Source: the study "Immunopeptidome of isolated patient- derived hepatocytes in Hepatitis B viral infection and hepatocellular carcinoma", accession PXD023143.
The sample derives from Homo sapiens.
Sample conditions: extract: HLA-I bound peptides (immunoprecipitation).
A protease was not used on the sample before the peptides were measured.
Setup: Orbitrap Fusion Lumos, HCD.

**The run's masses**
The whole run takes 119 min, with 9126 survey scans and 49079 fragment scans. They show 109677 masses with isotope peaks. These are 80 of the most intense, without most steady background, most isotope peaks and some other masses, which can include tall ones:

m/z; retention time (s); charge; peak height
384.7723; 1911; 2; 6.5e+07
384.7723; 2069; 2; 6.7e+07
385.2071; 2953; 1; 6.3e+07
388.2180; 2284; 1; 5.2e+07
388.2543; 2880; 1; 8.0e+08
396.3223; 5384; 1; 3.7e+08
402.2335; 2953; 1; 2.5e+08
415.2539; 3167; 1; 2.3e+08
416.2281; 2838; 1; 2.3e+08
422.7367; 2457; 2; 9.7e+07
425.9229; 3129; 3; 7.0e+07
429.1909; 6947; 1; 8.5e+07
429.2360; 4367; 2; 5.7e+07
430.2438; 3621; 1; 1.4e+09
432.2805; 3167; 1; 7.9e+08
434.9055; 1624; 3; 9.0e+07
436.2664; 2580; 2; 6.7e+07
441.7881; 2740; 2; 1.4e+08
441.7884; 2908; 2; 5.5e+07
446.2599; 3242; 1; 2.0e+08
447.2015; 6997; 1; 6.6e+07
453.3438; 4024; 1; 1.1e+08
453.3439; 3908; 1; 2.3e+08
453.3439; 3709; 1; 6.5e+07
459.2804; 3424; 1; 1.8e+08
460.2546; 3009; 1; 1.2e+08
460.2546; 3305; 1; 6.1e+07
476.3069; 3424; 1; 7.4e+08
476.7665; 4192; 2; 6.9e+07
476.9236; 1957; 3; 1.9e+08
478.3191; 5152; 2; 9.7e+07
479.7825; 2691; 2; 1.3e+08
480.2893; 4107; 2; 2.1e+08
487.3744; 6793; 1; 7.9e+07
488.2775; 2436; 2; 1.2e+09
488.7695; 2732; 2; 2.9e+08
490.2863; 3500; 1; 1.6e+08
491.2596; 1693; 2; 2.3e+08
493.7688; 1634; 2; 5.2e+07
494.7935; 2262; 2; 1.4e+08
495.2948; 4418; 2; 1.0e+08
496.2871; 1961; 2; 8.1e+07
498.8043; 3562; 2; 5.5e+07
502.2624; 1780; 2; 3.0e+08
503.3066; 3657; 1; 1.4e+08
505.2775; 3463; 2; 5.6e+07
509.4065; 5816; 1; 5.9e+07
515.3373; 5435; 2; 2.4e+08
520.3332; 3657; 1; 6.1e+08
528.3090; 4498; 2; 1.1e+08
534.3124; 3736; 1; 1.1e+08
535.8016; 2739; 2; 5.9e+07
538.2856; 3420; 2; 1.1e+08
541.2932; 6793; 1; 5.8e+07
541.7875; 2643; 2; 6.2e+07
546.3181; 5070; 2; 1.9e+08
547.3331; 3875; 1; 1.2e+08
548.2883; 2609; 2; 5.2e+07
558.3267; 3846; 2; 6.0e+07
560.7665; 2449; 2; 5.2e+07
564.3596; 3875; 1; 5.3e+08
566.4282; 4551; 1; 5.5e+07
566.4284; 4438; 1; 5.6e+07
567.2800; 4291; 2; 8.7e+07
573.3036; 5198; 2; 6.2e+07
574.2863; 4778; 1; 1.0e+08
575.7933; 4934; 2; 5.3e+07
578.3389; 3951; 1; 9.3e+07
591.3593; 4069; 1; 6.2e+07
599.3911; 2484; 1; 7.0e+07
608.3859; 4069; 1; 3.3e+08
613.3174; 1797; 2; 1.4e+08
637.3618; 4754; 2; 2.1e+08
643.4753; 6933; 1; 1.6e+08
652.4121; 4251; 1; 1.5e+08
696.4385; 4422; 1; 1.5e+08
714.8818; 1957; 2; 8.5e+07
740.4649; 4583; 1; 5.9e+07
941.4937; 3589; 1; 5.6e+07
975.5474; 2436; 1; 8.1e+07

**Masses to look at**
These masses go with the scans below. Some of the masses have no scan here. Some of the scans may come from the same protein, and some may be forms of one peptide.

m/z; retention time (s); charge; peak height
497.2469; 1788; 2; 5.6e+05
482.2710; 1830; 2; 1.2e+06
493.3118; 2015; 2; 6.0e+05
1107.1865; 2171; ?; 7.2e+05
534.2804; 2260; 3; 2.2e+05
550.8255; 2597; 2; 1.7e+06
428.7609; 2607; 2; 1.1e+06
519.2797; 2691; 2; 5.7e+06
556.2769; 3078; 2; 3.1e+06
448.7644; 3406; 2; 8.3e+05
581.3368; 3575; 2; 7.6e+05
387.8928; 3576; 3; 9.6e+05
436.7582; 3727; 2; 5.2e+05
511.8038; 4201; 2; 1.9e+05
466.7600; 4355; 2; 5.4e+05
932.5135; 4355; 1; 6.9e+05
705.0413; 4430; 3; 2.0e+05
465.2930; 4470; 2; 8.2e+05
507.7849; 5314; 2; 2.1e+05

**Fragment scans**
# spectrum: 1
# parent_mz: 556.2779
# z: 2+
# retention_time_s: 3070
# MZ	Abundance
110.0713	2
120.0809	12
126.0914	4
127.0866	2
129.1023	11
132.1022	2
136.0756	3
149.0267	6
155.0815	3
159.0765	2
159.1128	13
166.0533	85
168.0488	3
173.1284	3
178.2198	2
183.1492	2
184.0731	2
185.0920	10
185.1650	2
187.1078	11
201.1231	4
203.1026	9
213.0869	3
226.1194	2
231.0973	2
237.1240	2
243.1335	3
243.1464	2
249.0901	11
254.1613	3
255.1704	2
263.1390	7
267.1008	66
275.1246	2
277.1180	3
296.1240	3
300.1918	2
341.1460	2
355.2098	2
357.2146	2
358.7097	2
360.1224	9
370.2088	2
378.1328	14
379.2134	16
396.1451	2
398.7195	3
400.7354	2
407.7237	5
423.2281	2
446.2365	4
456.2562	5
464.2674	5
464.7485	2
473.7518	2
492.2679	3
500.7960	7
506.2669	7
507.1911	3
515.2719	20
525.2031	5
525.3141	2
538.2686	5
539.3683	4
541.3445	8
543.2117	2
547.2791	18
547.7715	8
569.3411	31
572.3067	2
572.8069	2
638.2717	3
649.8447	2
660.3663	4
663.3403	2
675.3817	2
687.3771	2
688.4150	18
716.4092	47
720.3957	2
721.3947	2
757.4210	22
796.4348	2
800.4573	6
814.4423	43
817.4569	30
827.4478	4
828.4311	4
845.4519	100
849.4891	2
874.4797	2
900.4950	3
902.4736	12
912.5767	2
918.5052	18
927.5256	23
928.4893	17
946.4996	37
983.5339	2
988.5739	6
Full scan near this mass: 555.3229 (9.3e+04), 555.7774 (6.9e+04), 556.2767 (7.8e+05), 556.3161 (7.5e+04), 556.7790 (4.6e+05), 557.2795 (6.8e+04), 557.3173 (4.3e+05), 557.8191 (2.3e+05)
Fragment matches: y1 = 166.0533 | y2 = 267.1008 | y3 = 396.1451 | y4 = 543.2117 | b2 = 254.1613 | b3 = 355.2098 | b4 = 456.2562 | b5 = 569.3411 | b6 = 716.4092 | b6 2+ = 358.7097 | b7 = 845.4519 | b7 2+ = 423.2281 | b8 = 946.4996 | b8 2+ = 473.7518 | y2-CH4SO = 203.1026 | y2-H2O = 249.0901 | y3-H2O = 378.1328 | y4-H2O = 525.2031 | b7-H2O = 827.4478 | b7-NH3 = 828.4311 | b8-H2O = 928.4893 | b8-H2O 2+ = 464.7485 | a5 = 541.3445 | a6 = 688.4150 | a7 = 817.4569 | a8 = 918.5052 | int. ET-H2O = 213.0869 | int. ET = 231.0973 | int. FE = 277.1180 | Imm-F = 120.0809
Peptide call: RPTTLFETM[Oxidation]
Conf.: 0.99
Protein: UDP-glucuronosyltransferase 2B15 (UGT2B15, P54855) (or a close relative)

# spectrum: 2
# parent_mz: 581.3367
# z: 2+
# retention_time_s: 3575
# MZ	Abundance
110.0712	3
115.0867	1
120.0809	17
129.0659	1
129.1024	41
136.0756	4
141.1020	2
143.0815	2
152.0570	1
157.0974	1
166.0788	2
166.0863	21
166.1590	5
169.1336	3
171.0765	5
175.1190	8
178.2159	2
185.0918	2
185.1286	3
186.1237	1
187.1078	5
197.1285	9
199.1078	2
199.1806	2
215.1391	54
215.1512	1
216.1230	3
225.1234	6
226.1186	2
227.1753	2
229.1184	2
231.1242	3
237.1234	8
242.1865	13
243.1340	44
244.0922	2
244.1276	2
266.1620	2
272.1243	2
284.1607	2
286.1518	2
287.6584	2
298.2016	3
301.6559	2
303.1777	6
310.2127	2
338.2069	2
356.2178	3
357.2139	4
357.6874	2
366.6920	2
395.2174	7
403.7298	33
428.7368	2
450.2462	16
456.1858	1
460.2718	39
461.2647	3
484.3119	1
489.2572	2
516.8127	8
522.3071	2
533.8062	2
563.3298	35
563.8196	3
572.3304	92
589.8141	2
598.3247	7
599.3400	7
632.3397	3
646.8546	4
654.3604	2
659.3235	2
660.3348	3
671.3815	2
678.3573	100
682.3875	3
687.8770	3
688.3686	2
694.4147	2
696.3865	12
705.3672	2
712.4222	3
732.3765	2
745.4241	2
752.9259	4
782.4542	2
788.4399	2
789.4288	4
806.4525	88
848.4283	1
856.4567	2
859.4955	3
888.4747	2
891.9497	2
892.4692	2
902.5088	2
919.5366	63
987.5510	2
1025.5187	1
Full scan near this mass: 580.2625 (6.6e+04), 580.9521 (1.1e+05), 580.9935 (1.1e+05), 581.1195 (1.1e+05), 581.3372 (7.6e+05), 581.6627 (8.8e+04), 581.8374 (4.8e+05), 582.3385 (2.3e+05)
Fragment matches: y1 = 175.1190 | y2 = 303.1777 | y3 = 450.2462 | y4 = 563.3298 | y5 = 678.3573 | y6 = 806.4525 | y6 2+ = 403.7298 | y7 = 919.5366 | y7 2+ = 460.2718 | y8 2+ = 516.8127 | b2 = 243.1340 | b3 = 356.2178 | b4 = 484.3119 | b5 = 599.3400 | b6 = 712.4222 | b7 = 859.4955 | b8 = 987.5510 | y2-NH3 = 286.1518 | y6-H2O = 788.4399 | y6-NH3 = 789.4288 | y6-NH3 2+ = 395.2174 | y7-NH3 = 902.5088 | b2-H2O = 225.1234 | b3-H2O = 338.2069 | b6-H2O = 694.4147 | a2 = 215.1391 | precursor-H2O 2+ = 572.3304 | int. II-CO = 199.1806 | int. II = 227.1753 | int. DI = 229.1184 | int. IK = 242.1865 | int. KD = 244.1276 | int. IKD = 357.2139 | Imm-F = 120.0809
Peptide call: EIIKDIFQR
Conf.: 0.99
Protein: 5-formyltetrahydrofolate cyclo-ligase (MTHFS, P49914)

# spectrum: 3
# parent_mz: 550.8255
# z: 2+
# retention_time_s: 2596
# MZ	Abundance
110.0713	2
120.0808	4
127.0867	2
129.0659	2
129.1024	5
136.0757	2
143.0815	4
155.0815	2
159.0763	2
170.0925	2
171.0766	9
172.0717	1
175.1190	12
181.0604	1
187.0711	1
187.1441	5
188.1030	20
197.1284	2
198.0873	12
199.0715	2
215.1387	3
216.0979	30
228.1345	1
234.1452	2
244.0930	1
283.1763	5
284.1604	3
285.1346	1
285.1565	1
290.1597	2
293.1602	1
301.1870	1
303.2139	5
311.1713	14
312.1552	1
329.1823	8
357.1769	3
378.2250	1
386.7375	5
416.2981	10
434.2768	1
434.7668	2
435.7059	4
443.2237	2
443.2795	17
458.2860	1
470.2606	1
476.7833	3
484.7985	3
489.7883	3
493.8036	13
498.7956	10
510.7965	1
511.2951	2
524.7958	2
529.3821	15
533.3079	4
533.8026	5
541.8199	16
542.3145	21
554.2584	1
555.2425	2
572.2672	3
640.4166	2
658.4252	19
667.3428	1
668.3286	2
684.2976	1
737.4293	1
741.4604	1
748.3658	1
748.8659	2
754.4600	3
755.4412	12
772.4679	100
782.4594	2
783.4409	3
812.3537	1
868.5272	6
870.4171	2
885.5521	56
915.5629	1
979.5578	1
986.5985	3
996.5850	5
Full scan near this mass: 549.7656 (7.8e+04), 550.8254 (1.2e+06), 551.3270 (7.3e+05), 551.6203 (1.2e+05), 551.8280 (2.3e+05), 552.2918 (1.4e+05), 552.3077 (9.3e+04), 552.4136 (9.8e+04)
Fragment matches: y1 = 175.1190 | y2 = 303.2139 | y3 = 416.2981 | y4 = 529.3821 | y5 = 658.4252 | y6 = 772.4679 | y6 2+ = 386.7375 | y7 = 885.5521 | y7 2+ = 443.2795 | y8 = 986.5985 | y8 2+ = 493.8036 | b2 = 216.0979 | b3 = 329.1823 | b4 = 443.2237 | b5 = 572.2672 | y5-H2O = 640.4166 | y6-H2O = 754.4600 | y6-NH3 = 755.4412 | y6-NH3 2+ = 378.2250 | y7-NH3 = 868.5272 | y7-H2O 2+ = 434.2768 | y7-NH3 2+ = 434.7668 | y8-H2O 2+ = 484.7985 | b2-H2O = 198.0873 | b2-NH3 = 199.0715 | b3-H2O = 311.1713 | b3-NH3 = 312.1552 | b5-H2O = 554.2584 | b5-NH3 = 555.2425 | b6-H2O = 667.3428 | b6-NH3 = 668.3286 | a2 = 188.1030 | a3 = 301.1870 | precursor-H2O 2+ = 541.8199 | precursor-NH3 2+ = 542.3145 | int. TI-CO = 187.1441 | int. TI-H2O = 197.1284 | int. TI = 215.1387 | int. IN = 228.1345 | int. NE = 244.0930 | int. INE = 357.1769 | int. INEI = 470.2606
Peptide call: NTINEIIKR
Conf.: 0.99
Protein: Lysophosphatidylcholine acyltransferase 2 (LPCAT2, Q7L5N7)

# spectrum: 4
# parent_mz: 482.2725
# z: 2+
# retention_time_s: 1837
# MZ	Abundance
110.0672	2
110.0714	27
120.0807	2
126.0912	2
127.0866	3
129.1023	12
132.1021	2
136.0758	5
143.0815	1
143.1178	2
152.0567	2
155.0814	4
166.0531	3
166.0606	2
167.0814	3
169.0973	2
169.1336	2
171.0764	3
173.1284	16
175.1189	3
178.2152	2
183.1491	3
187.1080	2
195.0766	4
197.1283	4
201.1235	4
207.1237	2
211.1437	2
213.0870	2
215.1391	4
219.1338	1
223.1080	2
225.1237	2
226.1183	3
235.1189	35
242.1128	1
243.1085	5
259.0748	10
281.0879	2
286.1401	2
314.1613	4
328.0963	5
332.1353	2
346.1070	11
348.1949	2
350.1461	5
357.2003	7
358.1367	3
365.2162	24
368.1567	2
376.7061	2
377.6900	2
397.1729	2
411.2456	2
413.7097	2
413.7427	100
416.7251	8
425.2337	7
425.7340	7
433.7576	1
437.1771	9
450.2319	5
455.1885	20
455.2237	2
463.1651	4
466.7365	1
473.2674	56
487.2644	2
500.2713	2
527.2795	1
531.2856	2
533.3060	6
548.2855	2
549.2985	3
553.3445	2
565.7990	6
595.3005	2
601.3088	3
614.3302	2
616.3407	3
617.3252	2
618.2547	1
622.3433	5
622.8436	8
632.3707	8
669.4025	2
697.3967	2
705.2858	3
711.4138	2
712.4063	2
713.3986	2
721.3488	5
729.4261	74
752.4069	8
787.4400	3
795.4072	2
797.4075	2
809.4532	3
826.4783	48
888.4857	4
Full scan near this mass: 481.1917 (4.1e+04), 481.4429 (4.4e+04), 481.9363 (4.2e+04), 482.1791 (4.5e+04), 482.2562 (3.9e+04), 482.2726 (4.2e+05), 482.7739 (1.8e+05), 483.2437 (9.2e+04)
Fragment matches: y1 = 132.1021 | y2 = 219.1338 | y5 = 533.3060 | y6 = 632.3707 | y7 = 729.4261 | y7 2+ = 365.2162 | y8 = 826.4783 | y8 2+ = 413.7427 | b2 = 235.1189 | b8 2+ = 416.7251 | y2-H2O = 201.1235 | y7-H2O = 711.4138 | y8-NH3 = 809.4532 | b3-H2O = 314.1613 | a2 = 207.1237 | precursor-H2O 2+ = 473.2674 | int. PV-CO = 169.1336 | int. PV = 197.1283 | Imm-H = 110.0714
Peptide call: HPPVGRTSL
Conf.: 0.99
Protein: Cortactin-binding protein 2 (CTTNBP2, Q8WZ74)

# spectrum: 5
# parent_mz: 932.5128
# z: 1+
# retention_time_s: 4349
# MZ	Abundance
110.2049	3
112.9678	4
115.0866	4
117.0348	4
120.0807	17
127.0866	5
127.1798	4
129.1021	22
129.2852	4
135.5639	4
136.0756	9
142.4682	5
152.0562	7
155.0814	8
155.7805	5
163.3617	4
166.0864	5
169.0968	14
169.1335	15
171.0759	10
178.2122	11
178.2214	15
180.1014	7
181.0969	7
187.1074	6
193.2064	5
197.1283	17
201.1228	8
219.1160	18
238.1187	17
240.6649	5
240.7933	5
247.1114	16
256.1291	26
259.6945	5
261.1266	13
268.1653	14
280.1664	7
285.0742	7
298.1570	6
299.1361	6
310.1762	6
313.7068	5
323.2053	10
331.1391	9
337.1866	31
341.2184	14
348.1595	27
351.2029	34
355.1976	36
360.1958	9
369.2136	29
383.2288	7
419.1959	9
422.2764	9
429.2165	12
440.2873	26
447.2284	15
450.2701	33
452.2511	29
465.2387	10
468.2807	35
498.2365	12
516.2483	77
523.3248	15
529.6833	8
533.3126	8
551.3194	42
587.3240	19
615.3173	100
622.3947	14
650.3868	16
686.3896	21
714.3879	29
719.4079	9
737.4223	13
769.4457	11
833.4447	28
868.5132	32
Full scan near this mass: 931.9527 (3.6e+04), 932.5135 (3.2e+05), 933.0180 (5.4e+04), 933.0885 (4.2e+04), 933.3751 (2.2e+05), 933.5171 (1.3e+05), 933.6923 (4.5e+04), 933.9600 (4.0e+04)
Fragment matches: y4 = 465.2387 | y8 = 833.4447 | b2 = 197.1283 | b3 = 268.1653 | b4 = 355.1976 | b5 = 468.2807 | b6 = 615.3173 | b7 = 714.3879 | y2-H2O = 201.1228 | y4-H2O = 447.2284 | y8-CH4SO = 769.4457 | b4-H2O = 337.1866 | b5-H2O = 450.2701 | b6-CH4SO = 551.3194 | b7-CH4SO = 650.3868 | b8-CH4SO = 737.4223 | a2 = 169.1335 | a5 = 440.2873 | a6 = 587.3240 | a7 = 686.3896 | precursor-CH4SO = 868.5132 | int. PAS-H2O = 238.1187 | int. PAS = 256.1291 | int. SLM[Oxidation] = 348.1595 | int. LM[Oxidation]V = 360.1958 | int. PASL = 369.2136 | int. ASLM[Oxidation] = 419.1959 | int. PASLM[Oxidation] = 516.2483
Peptide call: VPASLM[Oxidation]VSL
Conf.: 0.99
Protein: B-cell antigen receptor complex-associated protein alpha chain (CD79A, P11912)

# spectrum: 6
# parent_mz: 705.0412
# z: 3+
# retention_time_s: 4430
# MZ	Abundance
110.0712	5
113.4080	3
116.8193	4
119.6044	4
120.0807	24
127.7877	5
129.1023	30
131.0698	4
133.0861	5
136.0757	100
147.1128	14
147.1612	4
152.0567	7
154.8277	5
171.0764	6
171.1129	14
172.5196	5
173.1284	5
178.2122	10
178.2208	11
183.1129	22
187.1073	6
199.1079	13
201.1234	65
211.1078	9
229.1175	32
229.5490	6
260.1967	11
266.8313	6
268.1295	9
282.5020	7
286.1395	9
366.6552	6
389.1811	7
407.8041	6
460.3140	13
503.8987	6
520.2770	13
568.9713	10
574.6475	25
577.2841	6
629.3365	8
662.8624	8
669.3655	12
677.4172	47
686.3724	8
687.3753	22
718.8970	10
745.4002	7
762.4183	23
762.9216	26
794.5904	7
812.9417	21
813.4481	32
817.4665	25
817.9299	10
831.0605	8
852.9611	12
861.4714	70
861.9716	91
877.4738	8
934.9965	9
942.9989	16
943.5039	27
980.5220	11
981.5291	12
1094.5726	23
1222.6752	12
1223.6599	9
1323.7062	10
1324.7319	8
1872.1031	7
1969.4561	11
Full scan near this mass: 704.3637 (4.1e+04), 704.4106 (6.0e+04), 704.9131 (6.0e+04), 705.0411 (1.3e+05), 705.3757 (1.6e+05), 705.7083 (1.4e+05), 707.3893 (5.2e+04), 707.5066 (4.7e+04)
Fragment matches: y1 = 147.1128 | y2 = 260.1967 | y4 = 460.3140 | y7 = 817.4665 | y8 = 980.5220 | y9 = 1094.5726 | y10 = 1222.6752 | y11 = 1323.7062 | y12 2+ = 718.8970 | y13 2+ = 762.4183 | y14 2+ = 812.9417 | y15 2+ = 861.4714 | y15 3+ = 574.6475 | y16 2+ = 942.9989 | b2 = 229.1175 | y1-H2O = 129.1023 | y6-H2O = 686.3724 | y15-NH3 2+ = 852.9611 | b2-H2O = 211.1078 | a2 = 201.1234 | int. PT-CO = 171.1129 | int. PT = 199.1079 | int. PTS-H2O = 268.1295 | int. PTS = 286.1395 | Imm-Y = 136.0757 | y13 2+ isotope = 762.9216 | y14 2+ isotope = 813.4481 | y15 2+ isotope = 861.9716 | y16 2+ isotope = 943.5039 | y8 isotope = 981.5291
Peptide call: EVYPTSLTKNYLEDSLLK
Conf.: 0.99
Protein: UDP-glucuronosyltransferase 2B15 (UGT2B15, P54855)

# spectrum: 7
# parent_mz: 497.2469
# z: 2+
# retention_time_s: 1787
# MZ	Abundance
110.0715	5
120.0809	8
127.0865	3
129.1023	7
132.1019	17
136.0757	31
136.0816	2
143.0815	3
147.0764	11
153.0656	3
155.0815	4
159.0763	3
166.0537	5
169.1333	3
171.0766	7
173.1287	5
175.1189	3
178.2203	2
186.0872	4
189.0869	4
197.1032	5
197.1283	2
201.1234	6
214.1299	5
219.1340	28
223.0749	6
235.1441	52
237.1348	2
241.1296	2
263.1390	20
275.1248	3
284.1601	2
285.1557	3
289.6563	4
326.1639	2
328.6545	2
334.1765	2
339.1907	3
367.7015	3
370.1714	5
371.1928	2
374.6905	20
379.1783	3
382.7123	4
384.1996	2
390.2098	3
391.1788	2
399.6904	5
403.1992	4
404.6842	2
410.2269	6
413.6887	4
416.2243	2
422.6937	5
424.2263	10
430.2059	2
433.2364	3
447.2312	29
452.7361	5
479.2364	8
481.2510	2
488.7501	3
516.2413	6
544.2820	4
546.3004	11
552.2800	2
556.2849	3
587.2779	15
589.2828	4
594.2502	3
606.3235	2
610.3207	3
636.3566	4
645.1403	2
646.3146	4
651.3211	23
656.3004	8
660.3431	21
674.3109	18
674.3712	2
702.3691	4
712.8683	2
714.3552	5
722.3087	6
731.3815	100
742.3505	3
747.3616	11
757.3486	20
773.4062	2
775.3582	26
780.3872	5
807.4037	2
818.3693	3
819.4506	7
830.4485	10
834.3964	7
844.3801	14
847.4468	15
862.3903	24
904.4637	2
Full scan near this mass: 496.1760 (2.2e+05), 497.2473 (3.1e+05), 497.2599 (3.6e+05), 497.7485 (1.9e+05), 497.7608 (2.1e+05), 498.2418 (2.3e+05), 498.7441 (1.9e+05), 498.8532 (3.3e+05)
Fragment matches: y1 = 132.1019 | y2 = 219.1340 | b4 = 516.2413 | b5 = 587.2779 | b6 = 674.3109 | b7 = 775.3582 | b8 = 862.3903 | y2-H2O = 201.1234 | y6-H2O = 589.2828 | b2-NH3 = 241.1296 | b3-NH3 = 370.1714 | b6-H2O = 656.3004 | b6-H2O 2+ = 328.6545 | b7-H2O = 757.3486 | b7-H2O 2+ = 379.1783 | b8-H2O = 844.3801 | b8-H2O 2+ = 422.6937 | a6 = 646.3146 | a7 = 747.3616 | a8 = 834.3964
Peptide call: TREEASTSL
Conf.: 0.99
Protein: Putative lipid scramblase CLPTM1 (CLPTM1, O96005)
Likely co-fragmented peptide: YVANVGTNR (2+, m/z 497.26): y1 = 175.1189 | b2 = 263.1390 | b3 = 334.1765 | y3 = 390.2098 | y4 = 447.2312 | y5 = 546.3004 | y6 = 660.3431 | y7 = 731.3815 | y8 = 830.4485

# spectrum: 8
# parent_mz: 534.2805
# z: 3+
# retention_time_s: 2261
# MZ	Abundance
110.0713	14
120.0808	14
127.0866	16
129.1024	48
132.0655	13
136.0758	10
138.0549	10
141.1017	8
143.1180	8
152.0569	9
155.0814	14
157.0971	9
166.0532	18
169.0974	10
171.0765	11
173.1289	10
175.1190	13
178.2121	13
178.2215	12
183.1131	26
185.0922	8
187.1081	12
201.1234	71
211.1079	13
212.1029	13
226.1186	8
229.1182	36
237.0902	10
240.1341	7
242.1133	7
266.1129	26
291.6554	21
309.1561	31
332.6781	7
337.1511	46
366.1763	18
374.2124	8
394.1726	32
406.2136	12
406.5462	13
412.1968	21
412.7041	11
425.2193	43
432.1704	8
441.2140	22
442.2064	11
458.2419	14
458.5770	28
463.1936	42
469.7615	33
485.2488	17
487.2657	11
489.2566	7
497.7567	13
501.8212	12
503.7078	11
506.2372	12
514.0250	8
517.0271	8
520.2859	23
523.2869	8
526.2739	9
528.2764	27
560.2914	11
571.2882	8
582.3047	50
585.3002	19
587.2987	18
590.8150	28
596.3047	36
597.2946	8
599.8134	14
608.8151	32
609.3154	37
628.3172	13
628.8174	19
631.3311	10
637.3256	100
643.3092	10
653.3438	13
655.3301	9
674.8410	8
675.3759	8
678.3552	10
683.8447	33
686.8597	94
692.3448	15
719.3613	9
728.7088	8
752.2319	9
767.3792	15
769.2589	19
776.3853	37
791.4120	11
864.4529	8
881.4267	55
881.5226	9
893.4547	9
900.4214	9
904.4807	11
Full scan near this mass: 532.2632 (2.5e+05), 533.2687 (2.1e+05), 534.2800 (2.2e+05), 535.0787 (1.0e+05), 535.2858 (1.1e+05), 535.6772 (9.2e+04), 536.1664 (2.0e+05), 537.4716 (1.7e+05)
Fragment matches: y1 = 175.1190 | y3 = 485.2488 | y4 = 582.3047 | y4 2+ = 291.6554 | y5 = 719.3613 | y6 = 776.3853 | y7 = 904.4807 | y9 2+ = 560.2914 | y10 2+ = 608.8151 | y11 2+ = 637.3256 | y11 3+ = 425.2193 | y12 2+ = 686.8597 | y12 3+ = 458.2419 | b2 = 229.1182 | b6 = 596.3047 | y10-H2O 2+ = 599.8134 | y11-H2O 2+ = 628.3172 | y11-NH3 2+ = 628.8174 | b2-H2O = 211.1079 | b9-H2O = 864.4529 | a2 = 201.1234 | precursor-H2O 3+ = 528.2764 | Imm-H = 110.0713 | Imm-F = 120.0808 | Imm-Y = 136.0758 | y10 2+ isotope = 609.3154
Peptide call: EVVGPNTKGHPFYR
Conf.: 0.99
Protein: 3 beta-hydroxysteroid dehydrogenase type 7 (HSD3B7, Q9H2F3)

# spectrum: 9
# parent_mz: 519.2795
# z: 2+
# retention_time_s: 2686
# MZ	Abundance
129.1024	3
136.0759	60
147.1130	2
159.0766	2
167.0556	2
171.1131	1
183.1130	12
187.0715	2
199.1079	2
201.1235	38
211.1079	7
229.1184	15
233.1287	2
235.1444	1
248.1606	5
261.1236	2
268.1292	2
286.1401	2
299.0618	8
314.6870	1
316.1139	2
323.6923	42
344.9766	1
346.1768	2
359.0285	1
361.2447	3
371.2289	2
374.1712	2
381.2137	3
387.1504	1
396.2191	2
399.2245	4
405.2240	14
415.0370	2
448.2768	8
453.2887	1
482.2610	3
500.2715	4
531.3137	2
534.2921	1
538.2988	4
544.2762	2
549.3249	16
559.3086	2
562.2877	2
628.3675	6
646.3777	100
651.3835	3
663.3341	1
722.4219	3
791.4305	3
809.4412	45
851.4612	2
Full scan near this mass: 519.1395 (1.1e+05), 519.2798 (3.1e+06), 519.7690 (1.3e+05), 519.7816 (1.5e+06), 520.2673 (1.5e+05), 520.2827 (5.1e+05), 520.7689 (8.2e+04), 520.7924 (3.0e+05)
Compared with scan 6, this peptide measures about 1075.56 Da lighter. Shared peaks include scan 6's b2 and y1. Shifted by that mass, divided by the ion's charge: scan 6's y15 2+ to 323.6923 (y6 2+ here), y16 2+ to 405.2240 (y7 2+ here).
Fragment matches: y1 = 147.1130 | y2 = 248.1606 | y3 = 361.2447 | y4 = 448.2768 | y5 = 549.3249 | y6 = 646.3777 | y6 2+ = 323.6923 | y7 = 809.4412 | y7 2+ = 405.2240 | b2 = 229.1184 | y1-H2O = 129.1024 | y5-H2O = 531.3137 | y6-H2O = 628.3675 | y6-H2O 2+ = 314.6870 | y7-H2O = 791.4305 | y7-H2O 2+ = 396.2191 | b2-H2O = 211.1079 | b3-H2O = 374.1712 | a2 = 201.1235 | int. PT-CO = 171.1131 | int. PT = 199.1079 | int. YP-CO = 233.1287 | int. YP = 261.1236 | int. PTS-H2O = 268.1292 | int. PTS = 286.1401 | int. PTSL = 399.2245 | int. PTSLT = 500.2715 | Imm-Y = 136.0759
Peptide call: EVYPTSLTK
Conf.: 0.99
Protein: UDP-glucuronosyltransferase 2B15 (UGT2B15, P54855) (or a close relative)

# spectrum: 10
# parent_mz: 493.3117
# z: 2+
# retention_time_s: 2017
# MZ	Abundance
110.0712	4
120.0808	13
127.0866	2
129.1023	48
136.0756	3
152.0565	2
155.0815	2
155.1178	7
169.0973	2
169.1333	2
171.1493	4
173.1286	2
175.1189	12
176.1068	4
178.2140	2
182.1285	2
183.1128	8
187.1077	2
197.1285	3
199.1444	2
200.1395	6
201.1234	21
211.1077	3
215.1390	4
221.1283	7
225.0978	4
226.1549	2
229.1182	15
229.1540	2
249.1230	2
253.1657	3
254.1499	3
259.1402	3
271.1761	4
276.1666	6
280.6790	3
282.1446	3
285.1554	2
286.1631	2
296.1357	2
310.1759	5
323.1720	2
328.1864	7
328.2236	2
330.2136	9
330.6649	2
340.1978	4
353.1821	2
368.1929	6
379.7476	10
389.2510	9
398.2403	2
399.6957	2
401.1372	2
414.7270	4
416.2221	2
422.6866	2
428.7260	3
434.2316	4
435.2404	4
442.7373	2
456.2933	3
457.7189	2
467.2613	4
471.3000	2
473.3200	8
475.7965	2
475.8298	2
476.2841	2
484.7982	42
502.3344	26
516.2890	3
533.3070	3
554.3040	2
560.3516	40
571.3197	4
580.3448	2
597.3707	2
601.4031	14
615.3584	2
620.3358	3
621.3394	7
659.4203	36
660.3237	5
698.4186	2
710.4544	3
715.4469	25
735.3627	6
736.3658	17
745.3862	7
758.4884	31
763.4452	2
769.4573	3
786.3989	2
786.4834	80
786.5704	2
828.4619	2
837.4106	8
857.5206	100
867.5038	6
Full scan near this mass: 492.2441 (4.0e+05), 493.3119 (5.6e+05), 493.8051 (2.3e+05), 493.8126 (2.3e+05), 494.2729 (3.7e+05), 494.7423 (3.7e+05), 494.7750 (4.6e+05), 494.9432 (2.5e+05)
Fragment matches: y1 = 175.1189 | y2 = 276.1666 | y3 = 389.2510 | y4 = 502.3344 | y5 = 601.4031 | y6 = 715.4469 | y7 = 786.4834 | y8 = 857.5206 | b2 = 200.1395 | b3 = 271.1761 | b6 = 597.3707 | b7 = 710.4544 | y2-NH3 = 259.1402 | y6-NH3 = 698.4186 | y7-NH3 = 769.4573 | b2-H2O = 182.1285 | b2-NH3 = 183.1128 | b3-H2O = 253.1657 | b3-NH3 = 254.1499 | b4-NH3 = 368.1929 | b5-NH3 = 467.2613 | b6-NH3 = 580.3448 | precursor-NH3 2+ = 484.7982 | int. IT-H2O = 197.1285 | int. IT = 215.1390 | int. ANV = 285.1554 | int. ANVL = 398.2403
Peptide call: KAANVLITR
Conf.: 0.99
Protein: Cyclin-dependent kinase 9 (CDK9, P50750)
Likely co-fragmented peptide: SHAVQHPVL (2+, m/z 494.27): b2 = 225.0978 | b3 = 296.1357 | y3 = 328.2236 | b6 = 660.3237 | y7 = 763.4452

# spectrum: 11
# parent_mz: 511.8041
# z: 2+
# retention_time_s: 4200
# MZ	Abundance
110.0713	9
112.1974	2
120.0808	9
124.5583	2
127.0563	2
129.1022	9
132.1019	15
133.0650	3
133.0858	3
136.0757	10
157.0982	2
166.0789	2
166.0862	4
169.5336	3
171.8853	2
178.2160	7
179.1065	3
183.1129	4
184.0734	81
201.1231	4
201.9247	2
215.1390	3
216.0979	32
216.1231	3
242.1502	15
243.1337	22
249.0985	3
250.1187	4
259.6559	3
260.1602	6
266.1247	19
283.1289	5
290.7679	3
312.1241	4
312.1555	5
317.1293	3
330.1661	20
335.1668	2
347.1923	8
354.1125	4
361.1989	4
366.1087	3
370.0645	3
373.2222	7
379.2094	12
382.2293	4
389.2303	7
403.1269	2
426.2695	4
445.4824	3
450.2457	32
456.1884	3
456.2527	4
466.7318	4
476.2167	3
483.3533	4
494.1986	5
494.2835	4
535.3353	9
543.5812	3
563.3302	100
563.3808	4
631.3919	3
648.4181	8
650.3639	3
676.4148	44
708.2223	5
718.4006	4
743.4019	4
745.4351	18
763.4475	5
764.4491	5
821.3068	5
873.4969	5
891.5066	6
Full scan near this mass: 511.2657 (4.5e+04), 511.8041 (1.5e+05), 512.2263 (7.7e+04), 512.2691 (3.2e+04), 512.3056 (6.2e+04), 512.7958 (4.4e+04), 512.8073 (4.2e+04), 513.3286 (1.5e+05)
Fragment matches: y1 = 132.1019 | y2 = 260.1602 | y3 = 347.1923 | b2 = 266.1247 | b3 = 379.2094 | b4 = 450.2457 | b5 = 563.3302 | b6 = 676.4148 | b7 = 763.4475 | b7 2+ = 382.2293 | b8 = 891.5066 | y2-H2O = 242.1502 | y2-NH3 = 243.1337 | y3-NH3 = 330.1661 | b2-NH3 = 249.0985 | b3-H2O = 361.1989 | b7-H2O = 745.4351 | b7-H2O 2+ = 373.2222 | b8-H2O = 873.4969 | a5 = 535.3353 | a6 = 648.4181 | int. IS-H2O = 183.1129 | int. IS = 201.1231 | int. SQ = 216.0979 | int. QLAL = 426.2695 | Imm-H = 110.0713
Peptide call: HQLALISQL
Conf.: 0.99
Protein: Cyclin-dependent kinase 9 (CDK9, P50750)

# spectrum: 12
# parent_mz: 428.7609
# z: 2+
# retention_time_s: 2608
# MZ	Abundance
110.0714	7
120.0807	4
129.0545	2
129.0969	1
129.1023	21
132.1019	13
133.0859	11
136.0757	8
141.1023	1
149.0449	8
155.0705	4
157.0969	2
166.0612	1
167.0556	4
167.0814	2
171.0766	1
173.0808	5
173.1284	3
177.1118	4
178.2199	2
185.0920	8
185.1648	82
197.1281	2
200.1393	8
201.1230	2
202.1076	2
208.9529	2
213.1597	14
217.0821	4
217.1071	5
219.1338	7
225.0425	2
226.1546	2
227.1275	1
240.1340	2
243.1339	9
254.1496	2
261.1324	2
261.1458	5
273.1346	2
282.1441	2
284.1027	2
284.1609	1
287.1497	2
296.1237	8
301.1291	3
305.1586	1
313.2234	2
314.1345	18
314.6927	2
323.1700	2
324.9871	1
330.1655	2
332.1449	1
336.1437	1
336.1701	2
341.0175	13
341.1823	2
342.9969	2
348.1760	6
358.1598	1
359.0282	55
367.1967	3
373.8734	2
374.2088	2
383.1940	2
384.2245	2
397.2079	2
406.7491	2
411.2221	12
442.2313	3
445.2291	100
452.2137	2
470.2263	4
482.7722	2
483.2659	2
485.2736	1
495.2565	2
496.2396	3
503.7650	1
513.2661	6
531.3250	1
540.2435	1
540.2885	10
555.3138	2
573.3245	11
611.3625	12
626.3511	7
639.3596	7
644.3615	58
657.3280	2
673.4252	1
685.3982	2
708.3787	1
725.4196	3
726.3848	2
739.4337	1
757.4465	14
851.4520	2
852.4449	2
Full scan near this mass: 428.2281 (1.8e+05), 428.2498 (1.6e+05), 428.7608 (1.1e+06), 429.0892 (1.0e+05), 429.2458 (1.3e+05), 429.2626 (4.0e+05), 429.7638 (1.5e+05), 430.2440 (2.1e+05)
Fragment matches: y1 = 132.1019 | y2 = 261.1458 | y3 = 348.1760 | y4 = 445.2291 | y5 = 573.3245 | y6 = 644.3615 | y7 = 757.4465 | b2 = 213.1597 | b7 = 725.4196 | y2-H2O = 243.1339 | y3-H2O = 330.1655 | y5-H2O = 555.3138 | y6-H2O = 626.3511 | y7-H2O = 739.4337 | a2 = 185.1648 | int. PS-CO = 157.0969 | int. PS-H2O = 167.0814 | int. PS = 185.0920 | int. AK = 200.1393 | int. SE = 217.0821 | int. KP = 226.1546 | int. PSE-H2O = 296.1237 | int. IAK = 313.2234 | int. PSE = 314.1345 | int. AKPS = 384.2245 | int. KPSE = 442.2313
Peptide call: VIAKPSEL
Conf.: 0.99
Protein: 2-aminomuconic semialdehyde dehydrogenase (ALDH8A1, Q9H2A2)

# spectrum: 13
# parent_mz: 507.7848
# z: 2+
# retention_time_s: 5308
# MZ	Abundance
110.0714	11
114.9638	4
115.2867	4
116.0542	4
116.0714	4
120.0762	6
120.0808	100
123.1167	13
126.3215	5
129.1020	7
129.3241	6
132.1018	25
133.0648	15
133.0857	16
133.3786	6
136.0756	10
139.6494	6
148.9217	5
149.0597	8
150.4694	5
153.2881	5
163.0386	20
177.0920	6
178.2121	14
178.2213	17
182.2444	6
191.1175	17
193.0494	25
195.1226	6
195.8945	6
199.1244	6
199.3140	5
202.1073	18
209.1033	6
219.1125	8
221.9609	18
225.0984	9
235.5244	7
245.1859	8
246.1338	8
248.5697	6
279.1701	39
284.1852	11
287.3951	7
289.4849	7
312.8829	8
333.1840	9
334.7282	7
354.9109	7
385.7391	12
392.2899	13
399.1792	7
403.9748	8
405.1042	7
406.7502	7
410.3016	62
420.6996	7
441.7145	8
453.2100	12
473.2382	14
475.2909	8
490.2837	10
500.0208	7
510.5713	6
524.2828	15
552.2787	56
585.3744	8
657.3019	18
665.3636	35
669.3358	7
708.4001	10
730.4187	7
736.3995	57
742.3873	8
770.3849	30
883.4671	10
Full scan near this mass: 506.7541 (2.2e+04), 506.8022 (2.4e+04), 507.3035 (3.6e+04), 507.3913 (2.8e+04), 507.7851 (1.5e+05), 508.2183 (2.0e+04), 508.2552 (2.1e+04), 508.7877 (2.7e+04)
Fragment matches: y1 = 132.1018 | y2 = 279.1701 | b2 = 225.0984 | b4 = 453.2100 | b5 = 552.2787 | b6 = 665.3636 | b6 2+ = 333.1840 | b7 = 736.3995 | b8 = 883.4671 | a5 = 524.2828 | a7 = 708.4001 | Imm-H = 110.0714 | Imm-F = 120.0808
Peptide call: HSLDVIAFL
Conf.: 0.99
Protein: UDP-glucuronosyltransferase 2B15 (UGT2B15, P54855) (or a close relative)

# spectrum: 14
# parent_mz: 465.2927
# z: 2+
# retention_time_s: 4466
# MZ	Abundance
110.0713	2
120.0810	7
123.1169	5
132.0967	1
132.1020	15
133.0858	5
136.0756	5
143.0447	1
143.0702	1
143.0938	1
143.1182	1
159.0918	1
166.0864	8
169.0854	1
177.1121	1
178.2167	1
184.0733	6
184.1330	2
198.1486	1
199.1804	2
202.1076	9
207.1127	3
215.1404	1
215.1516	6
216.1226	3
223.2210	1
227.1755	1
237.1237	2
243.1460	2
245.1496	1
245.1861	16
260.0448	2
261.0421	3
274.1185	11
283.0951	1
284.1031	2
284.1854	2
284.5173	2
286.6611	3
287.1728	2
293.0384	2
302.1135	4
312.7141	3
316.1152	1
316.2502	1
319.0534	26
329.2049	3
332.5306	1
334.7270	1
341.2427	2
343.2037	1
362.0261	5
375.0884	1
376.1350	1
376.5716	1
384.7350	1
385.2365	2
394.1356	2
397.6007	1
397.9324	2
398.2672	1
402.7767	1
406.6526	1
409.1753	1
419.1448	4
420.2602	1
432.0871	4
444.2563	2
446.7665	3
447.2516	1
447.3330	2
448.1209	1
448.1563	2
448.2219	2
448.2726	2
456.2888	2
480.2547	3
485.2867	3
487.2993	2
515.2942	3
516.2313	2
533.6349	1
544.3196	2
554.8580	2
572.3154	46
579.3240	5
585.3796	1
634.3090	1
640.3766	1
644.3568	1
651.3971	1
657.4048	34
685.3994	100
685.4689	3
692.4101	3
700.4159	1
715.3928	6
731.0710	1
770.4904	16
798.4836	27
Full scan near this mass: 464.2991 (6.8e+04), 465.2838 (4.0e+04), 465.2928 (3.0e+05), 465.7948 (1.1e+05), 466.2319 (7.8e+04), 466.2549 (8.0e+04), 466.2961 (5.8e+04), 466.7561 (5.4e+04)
Fragment matches: y1 = 132.1020 | y2 = 245.1861 | b4 = 444.2563 | b5 = 515.2942 | b6 = 572.3154 | b6 2+ = 286.6611 | b7 = 685.3994 | b7 2+ = 343.2037 | b8 = 798.4836 | y2-H2O = 227.1755 | a5 = 487.2993 | a6 = 544.3196 | a7 = 657.4048 | a8 = 770.4904 | precursor-H2O 2+ = 456.2888
Peptide call: RSSIAGLLL
Conf.: 0.85

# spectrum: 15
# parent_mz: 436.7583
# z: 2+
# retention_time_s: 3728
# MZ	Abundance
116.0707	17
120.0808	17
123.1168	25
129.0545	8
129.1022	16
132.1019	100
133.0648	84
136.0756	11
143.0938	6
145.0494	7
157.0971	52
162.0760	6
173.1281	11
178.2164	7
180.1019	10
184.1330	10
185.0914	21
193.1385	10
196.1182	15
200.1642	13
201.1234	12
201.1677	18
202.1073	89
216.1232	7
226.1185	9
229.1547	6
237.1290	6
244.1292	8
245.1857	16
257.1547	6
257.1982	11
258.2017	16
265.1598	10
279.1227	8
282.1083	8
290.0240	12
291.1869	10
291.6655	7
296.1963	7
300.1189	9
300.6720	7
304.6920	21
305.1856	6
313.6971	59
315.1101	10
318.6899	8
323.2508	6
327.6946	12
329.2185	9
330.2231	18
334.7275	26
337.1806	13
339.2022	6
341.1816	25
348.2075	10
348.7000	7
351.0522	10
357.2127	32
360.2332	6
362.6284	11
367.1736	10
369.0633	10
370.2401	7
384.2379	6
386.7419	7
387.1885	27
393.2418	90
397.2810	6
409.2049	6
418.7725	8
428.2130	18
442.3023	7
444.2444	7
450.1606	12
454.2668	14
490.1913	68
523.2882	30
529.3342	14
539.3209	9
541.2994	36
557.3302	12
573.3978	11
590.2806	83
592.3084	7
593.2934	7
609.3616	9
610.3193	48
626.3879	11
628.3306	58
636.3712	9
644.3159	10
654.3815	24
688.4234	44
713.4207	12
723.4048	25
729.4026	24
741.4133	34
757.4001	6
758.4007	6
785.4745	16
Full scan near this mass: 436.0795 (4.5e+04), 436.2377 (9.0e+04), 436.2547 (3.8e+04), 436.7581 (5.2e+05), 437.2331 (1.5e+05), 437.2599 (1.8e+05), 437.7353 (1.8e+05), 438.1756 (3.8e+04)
Fragment matches: y1 = 132.1019 | y2 = 245.1857 | y5 = 573.3978 | y6 = 688.4234 | y7 = 785.4745 | y7 2+ = 393.2418 | b2 = 185.0914 | b3 = 300.1189 | b4 = 428.2130 | b5 = 541.2994 | b6 = 628.3306 | b7 = 741.4133 | y7-H2O 2+ = 384.2379 | b3-H2O = 282.1083 | b5-H2O = 523.2882 | b6-H2O = 610.3193 | b7-H2O = 723.4048 | a2 = 157.0971 | a7 = 713.4207 | int. KLS = 329.2185 | int. PDK = 341.1816 | int. DKL = 357.2127 | int. KLSL = 442.3023 | int. DKLS = 444.2444 | int. PDKL = 454.2668 | int. PDKLSL = 654.3815
Peptide call: SPDKLSLL
Conf.: 0.95
Protein: DnaJ homolog subfamily A member 1 (DNAJA1, P31689)

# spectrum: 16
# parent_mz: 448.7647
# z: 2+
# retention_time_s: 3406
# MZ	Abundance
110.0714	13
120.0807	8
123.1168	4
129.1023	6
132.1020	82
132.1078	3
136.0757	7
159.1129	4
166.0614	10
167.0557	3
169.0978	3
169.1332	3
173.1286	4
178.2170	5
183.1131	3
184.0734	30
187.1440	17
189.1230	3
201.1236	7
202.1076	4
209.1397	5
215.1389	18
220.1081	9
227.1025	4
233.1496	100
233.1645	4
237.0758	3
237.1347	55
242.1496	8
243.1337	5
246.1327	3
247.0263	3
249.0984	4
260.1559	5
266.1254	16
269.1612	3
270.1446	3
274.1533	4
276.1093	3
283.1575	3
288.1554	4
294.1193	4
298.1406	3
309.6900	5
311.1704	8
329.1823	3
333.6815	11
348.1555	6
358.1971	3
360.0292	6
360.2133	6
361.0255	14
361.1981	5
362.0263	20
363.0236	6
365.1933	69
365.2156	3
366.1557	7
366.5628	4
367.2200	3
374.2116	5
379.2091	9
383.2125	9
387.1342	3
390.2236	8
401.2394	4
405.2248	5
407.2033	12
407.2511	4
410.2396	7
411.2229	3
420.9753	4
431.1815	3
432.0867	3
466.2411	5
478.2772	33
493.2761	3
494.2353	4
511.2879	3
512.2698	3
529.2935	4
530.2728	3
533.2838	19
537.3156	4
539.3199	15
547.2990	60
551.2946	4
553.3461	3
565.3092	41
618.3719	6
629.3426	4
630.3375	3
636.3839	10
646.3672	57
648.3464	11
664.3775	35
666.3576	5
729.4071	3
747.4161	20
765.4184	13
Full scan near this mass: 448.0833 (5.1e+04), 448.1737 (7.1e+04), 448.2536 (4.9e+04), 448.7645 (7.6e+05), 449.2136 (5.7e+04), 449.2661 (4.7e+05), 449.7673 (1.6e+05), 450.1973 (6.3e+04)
Fragment matches: y1 = 132.1020 | y2 = 233.1496 | b2 = 237.1347 | b3 = 365.1933 | b4 = 478.2772 | b5 = 565.3092 | b5 2+ = 283.1575 | b6 = 664.3775 | b7 = 765.4184 | b7 2+ = 383.2125 | y2-H2O = 215.1389 | y4-H2O = 401.2394 | y7-H2O 2+ = 390.2236 | b5-H2O = 547.2990 | b5-H2O 2+ = 274.1533 | b6-H2O = 646.3672 | b7-H2O = 747.4161 | b7-H2O 2+ = 374.2116 | a2 = 209.1397 | a5 = 537.3156 | a6 = 636.3839 | int. LS-CO = 173.1286 | int. LS-H2O = 183.1131 | int. LS = 201.1236 | int. QL = 242.1496 | int. HQ = 266.1254 | int. SVT-H2O = 270.1446 | int. SVT = 288.1554 | int. QLS-H2O = 311.1704 | int. QLS = 329.1823 | int. HQL = 379.2091 | int. HQLS = 466.2411 | Imm-H = 110.0714
Peptide call: VHQLSVTL
Conf.: 0.99
Protein: DnaJ homolog subfamily A member 1 (DNAJA1, P31689) (or a close relative)

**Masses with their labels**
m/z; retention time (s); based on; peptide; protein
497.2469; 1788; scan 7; TREEASTSL; CLPTM1
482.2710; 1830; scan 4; HPPVGRTSL; CTTNBP2
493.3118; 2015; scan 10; KAANVLITR; CDK9
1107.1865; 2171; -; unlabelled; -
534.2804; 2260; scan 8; EVVGPNTKGHPFYR; HSD3B7
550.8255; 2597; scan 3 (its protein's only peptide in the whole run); NTINEIIKR; LPCAT2 (rests on one peptide)
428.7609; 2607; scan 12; VIAKPSEL; ALDH8A1
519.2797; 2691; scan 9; EVYPTSLTK; UGT2B15 (or a close relative)
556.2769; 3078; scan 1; RPTTLFETM[Oxidation]; UGT2B15 (or a close relative)
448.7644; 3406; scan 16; VHQLSVTL; DNAJA1 (or a close relative)
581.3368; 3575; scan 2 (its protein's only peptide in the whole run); EIIKDIFQR; MTHFS (rests on one peptide)
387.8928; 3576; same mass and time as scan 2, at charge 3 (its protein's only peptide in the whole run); EIIKDIFQR; MTHFS (rests on one peptide)
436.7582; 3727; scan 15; SPDKLSLL; DNAJA1
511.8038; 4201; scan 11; HQLALISQL; CDK9
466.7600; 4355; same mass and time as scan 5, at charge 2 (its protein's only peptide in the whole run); VPASLM[Oxidation]VSL; CD79A (rests on one peptide)
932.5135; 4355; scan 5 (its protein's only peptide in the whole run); VPASLM[Oxidation]VSL; CD79A (rests on one peptide)
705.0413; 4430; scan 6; EVYPTSLTKNYLEDSLLK; UGT2B15
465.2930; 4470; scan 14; RSSIAGLLL; -
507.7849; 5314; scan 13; HSLDVIAFL; UGT2B15 (or a close relative)

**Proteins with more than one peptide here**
- Scans 1, 6, 9 and 13: 4 peptides of UDP-glucuronosyltransferase 2B15 (UGT2B15, P54855). These scans cover residues 75-92, 243-251 and 490-498 of its 530 residues. 3 of the peptides could also come from a close relative.
- Scans 10 and 11: 2 peptides of Cyclin-dependent kinase 9 (CDK9, P50750). These scans cover residues 151-159 and 236-244 of its 372 residues.
- Scans 15 and 16: 2 peptides of DnaJ homolog subfamily A member 1 (DNAJA1, P31689). These scans cover residues 108-115 and 335-342 of its 397 residues. 1 of the peptides could also come from a close relative.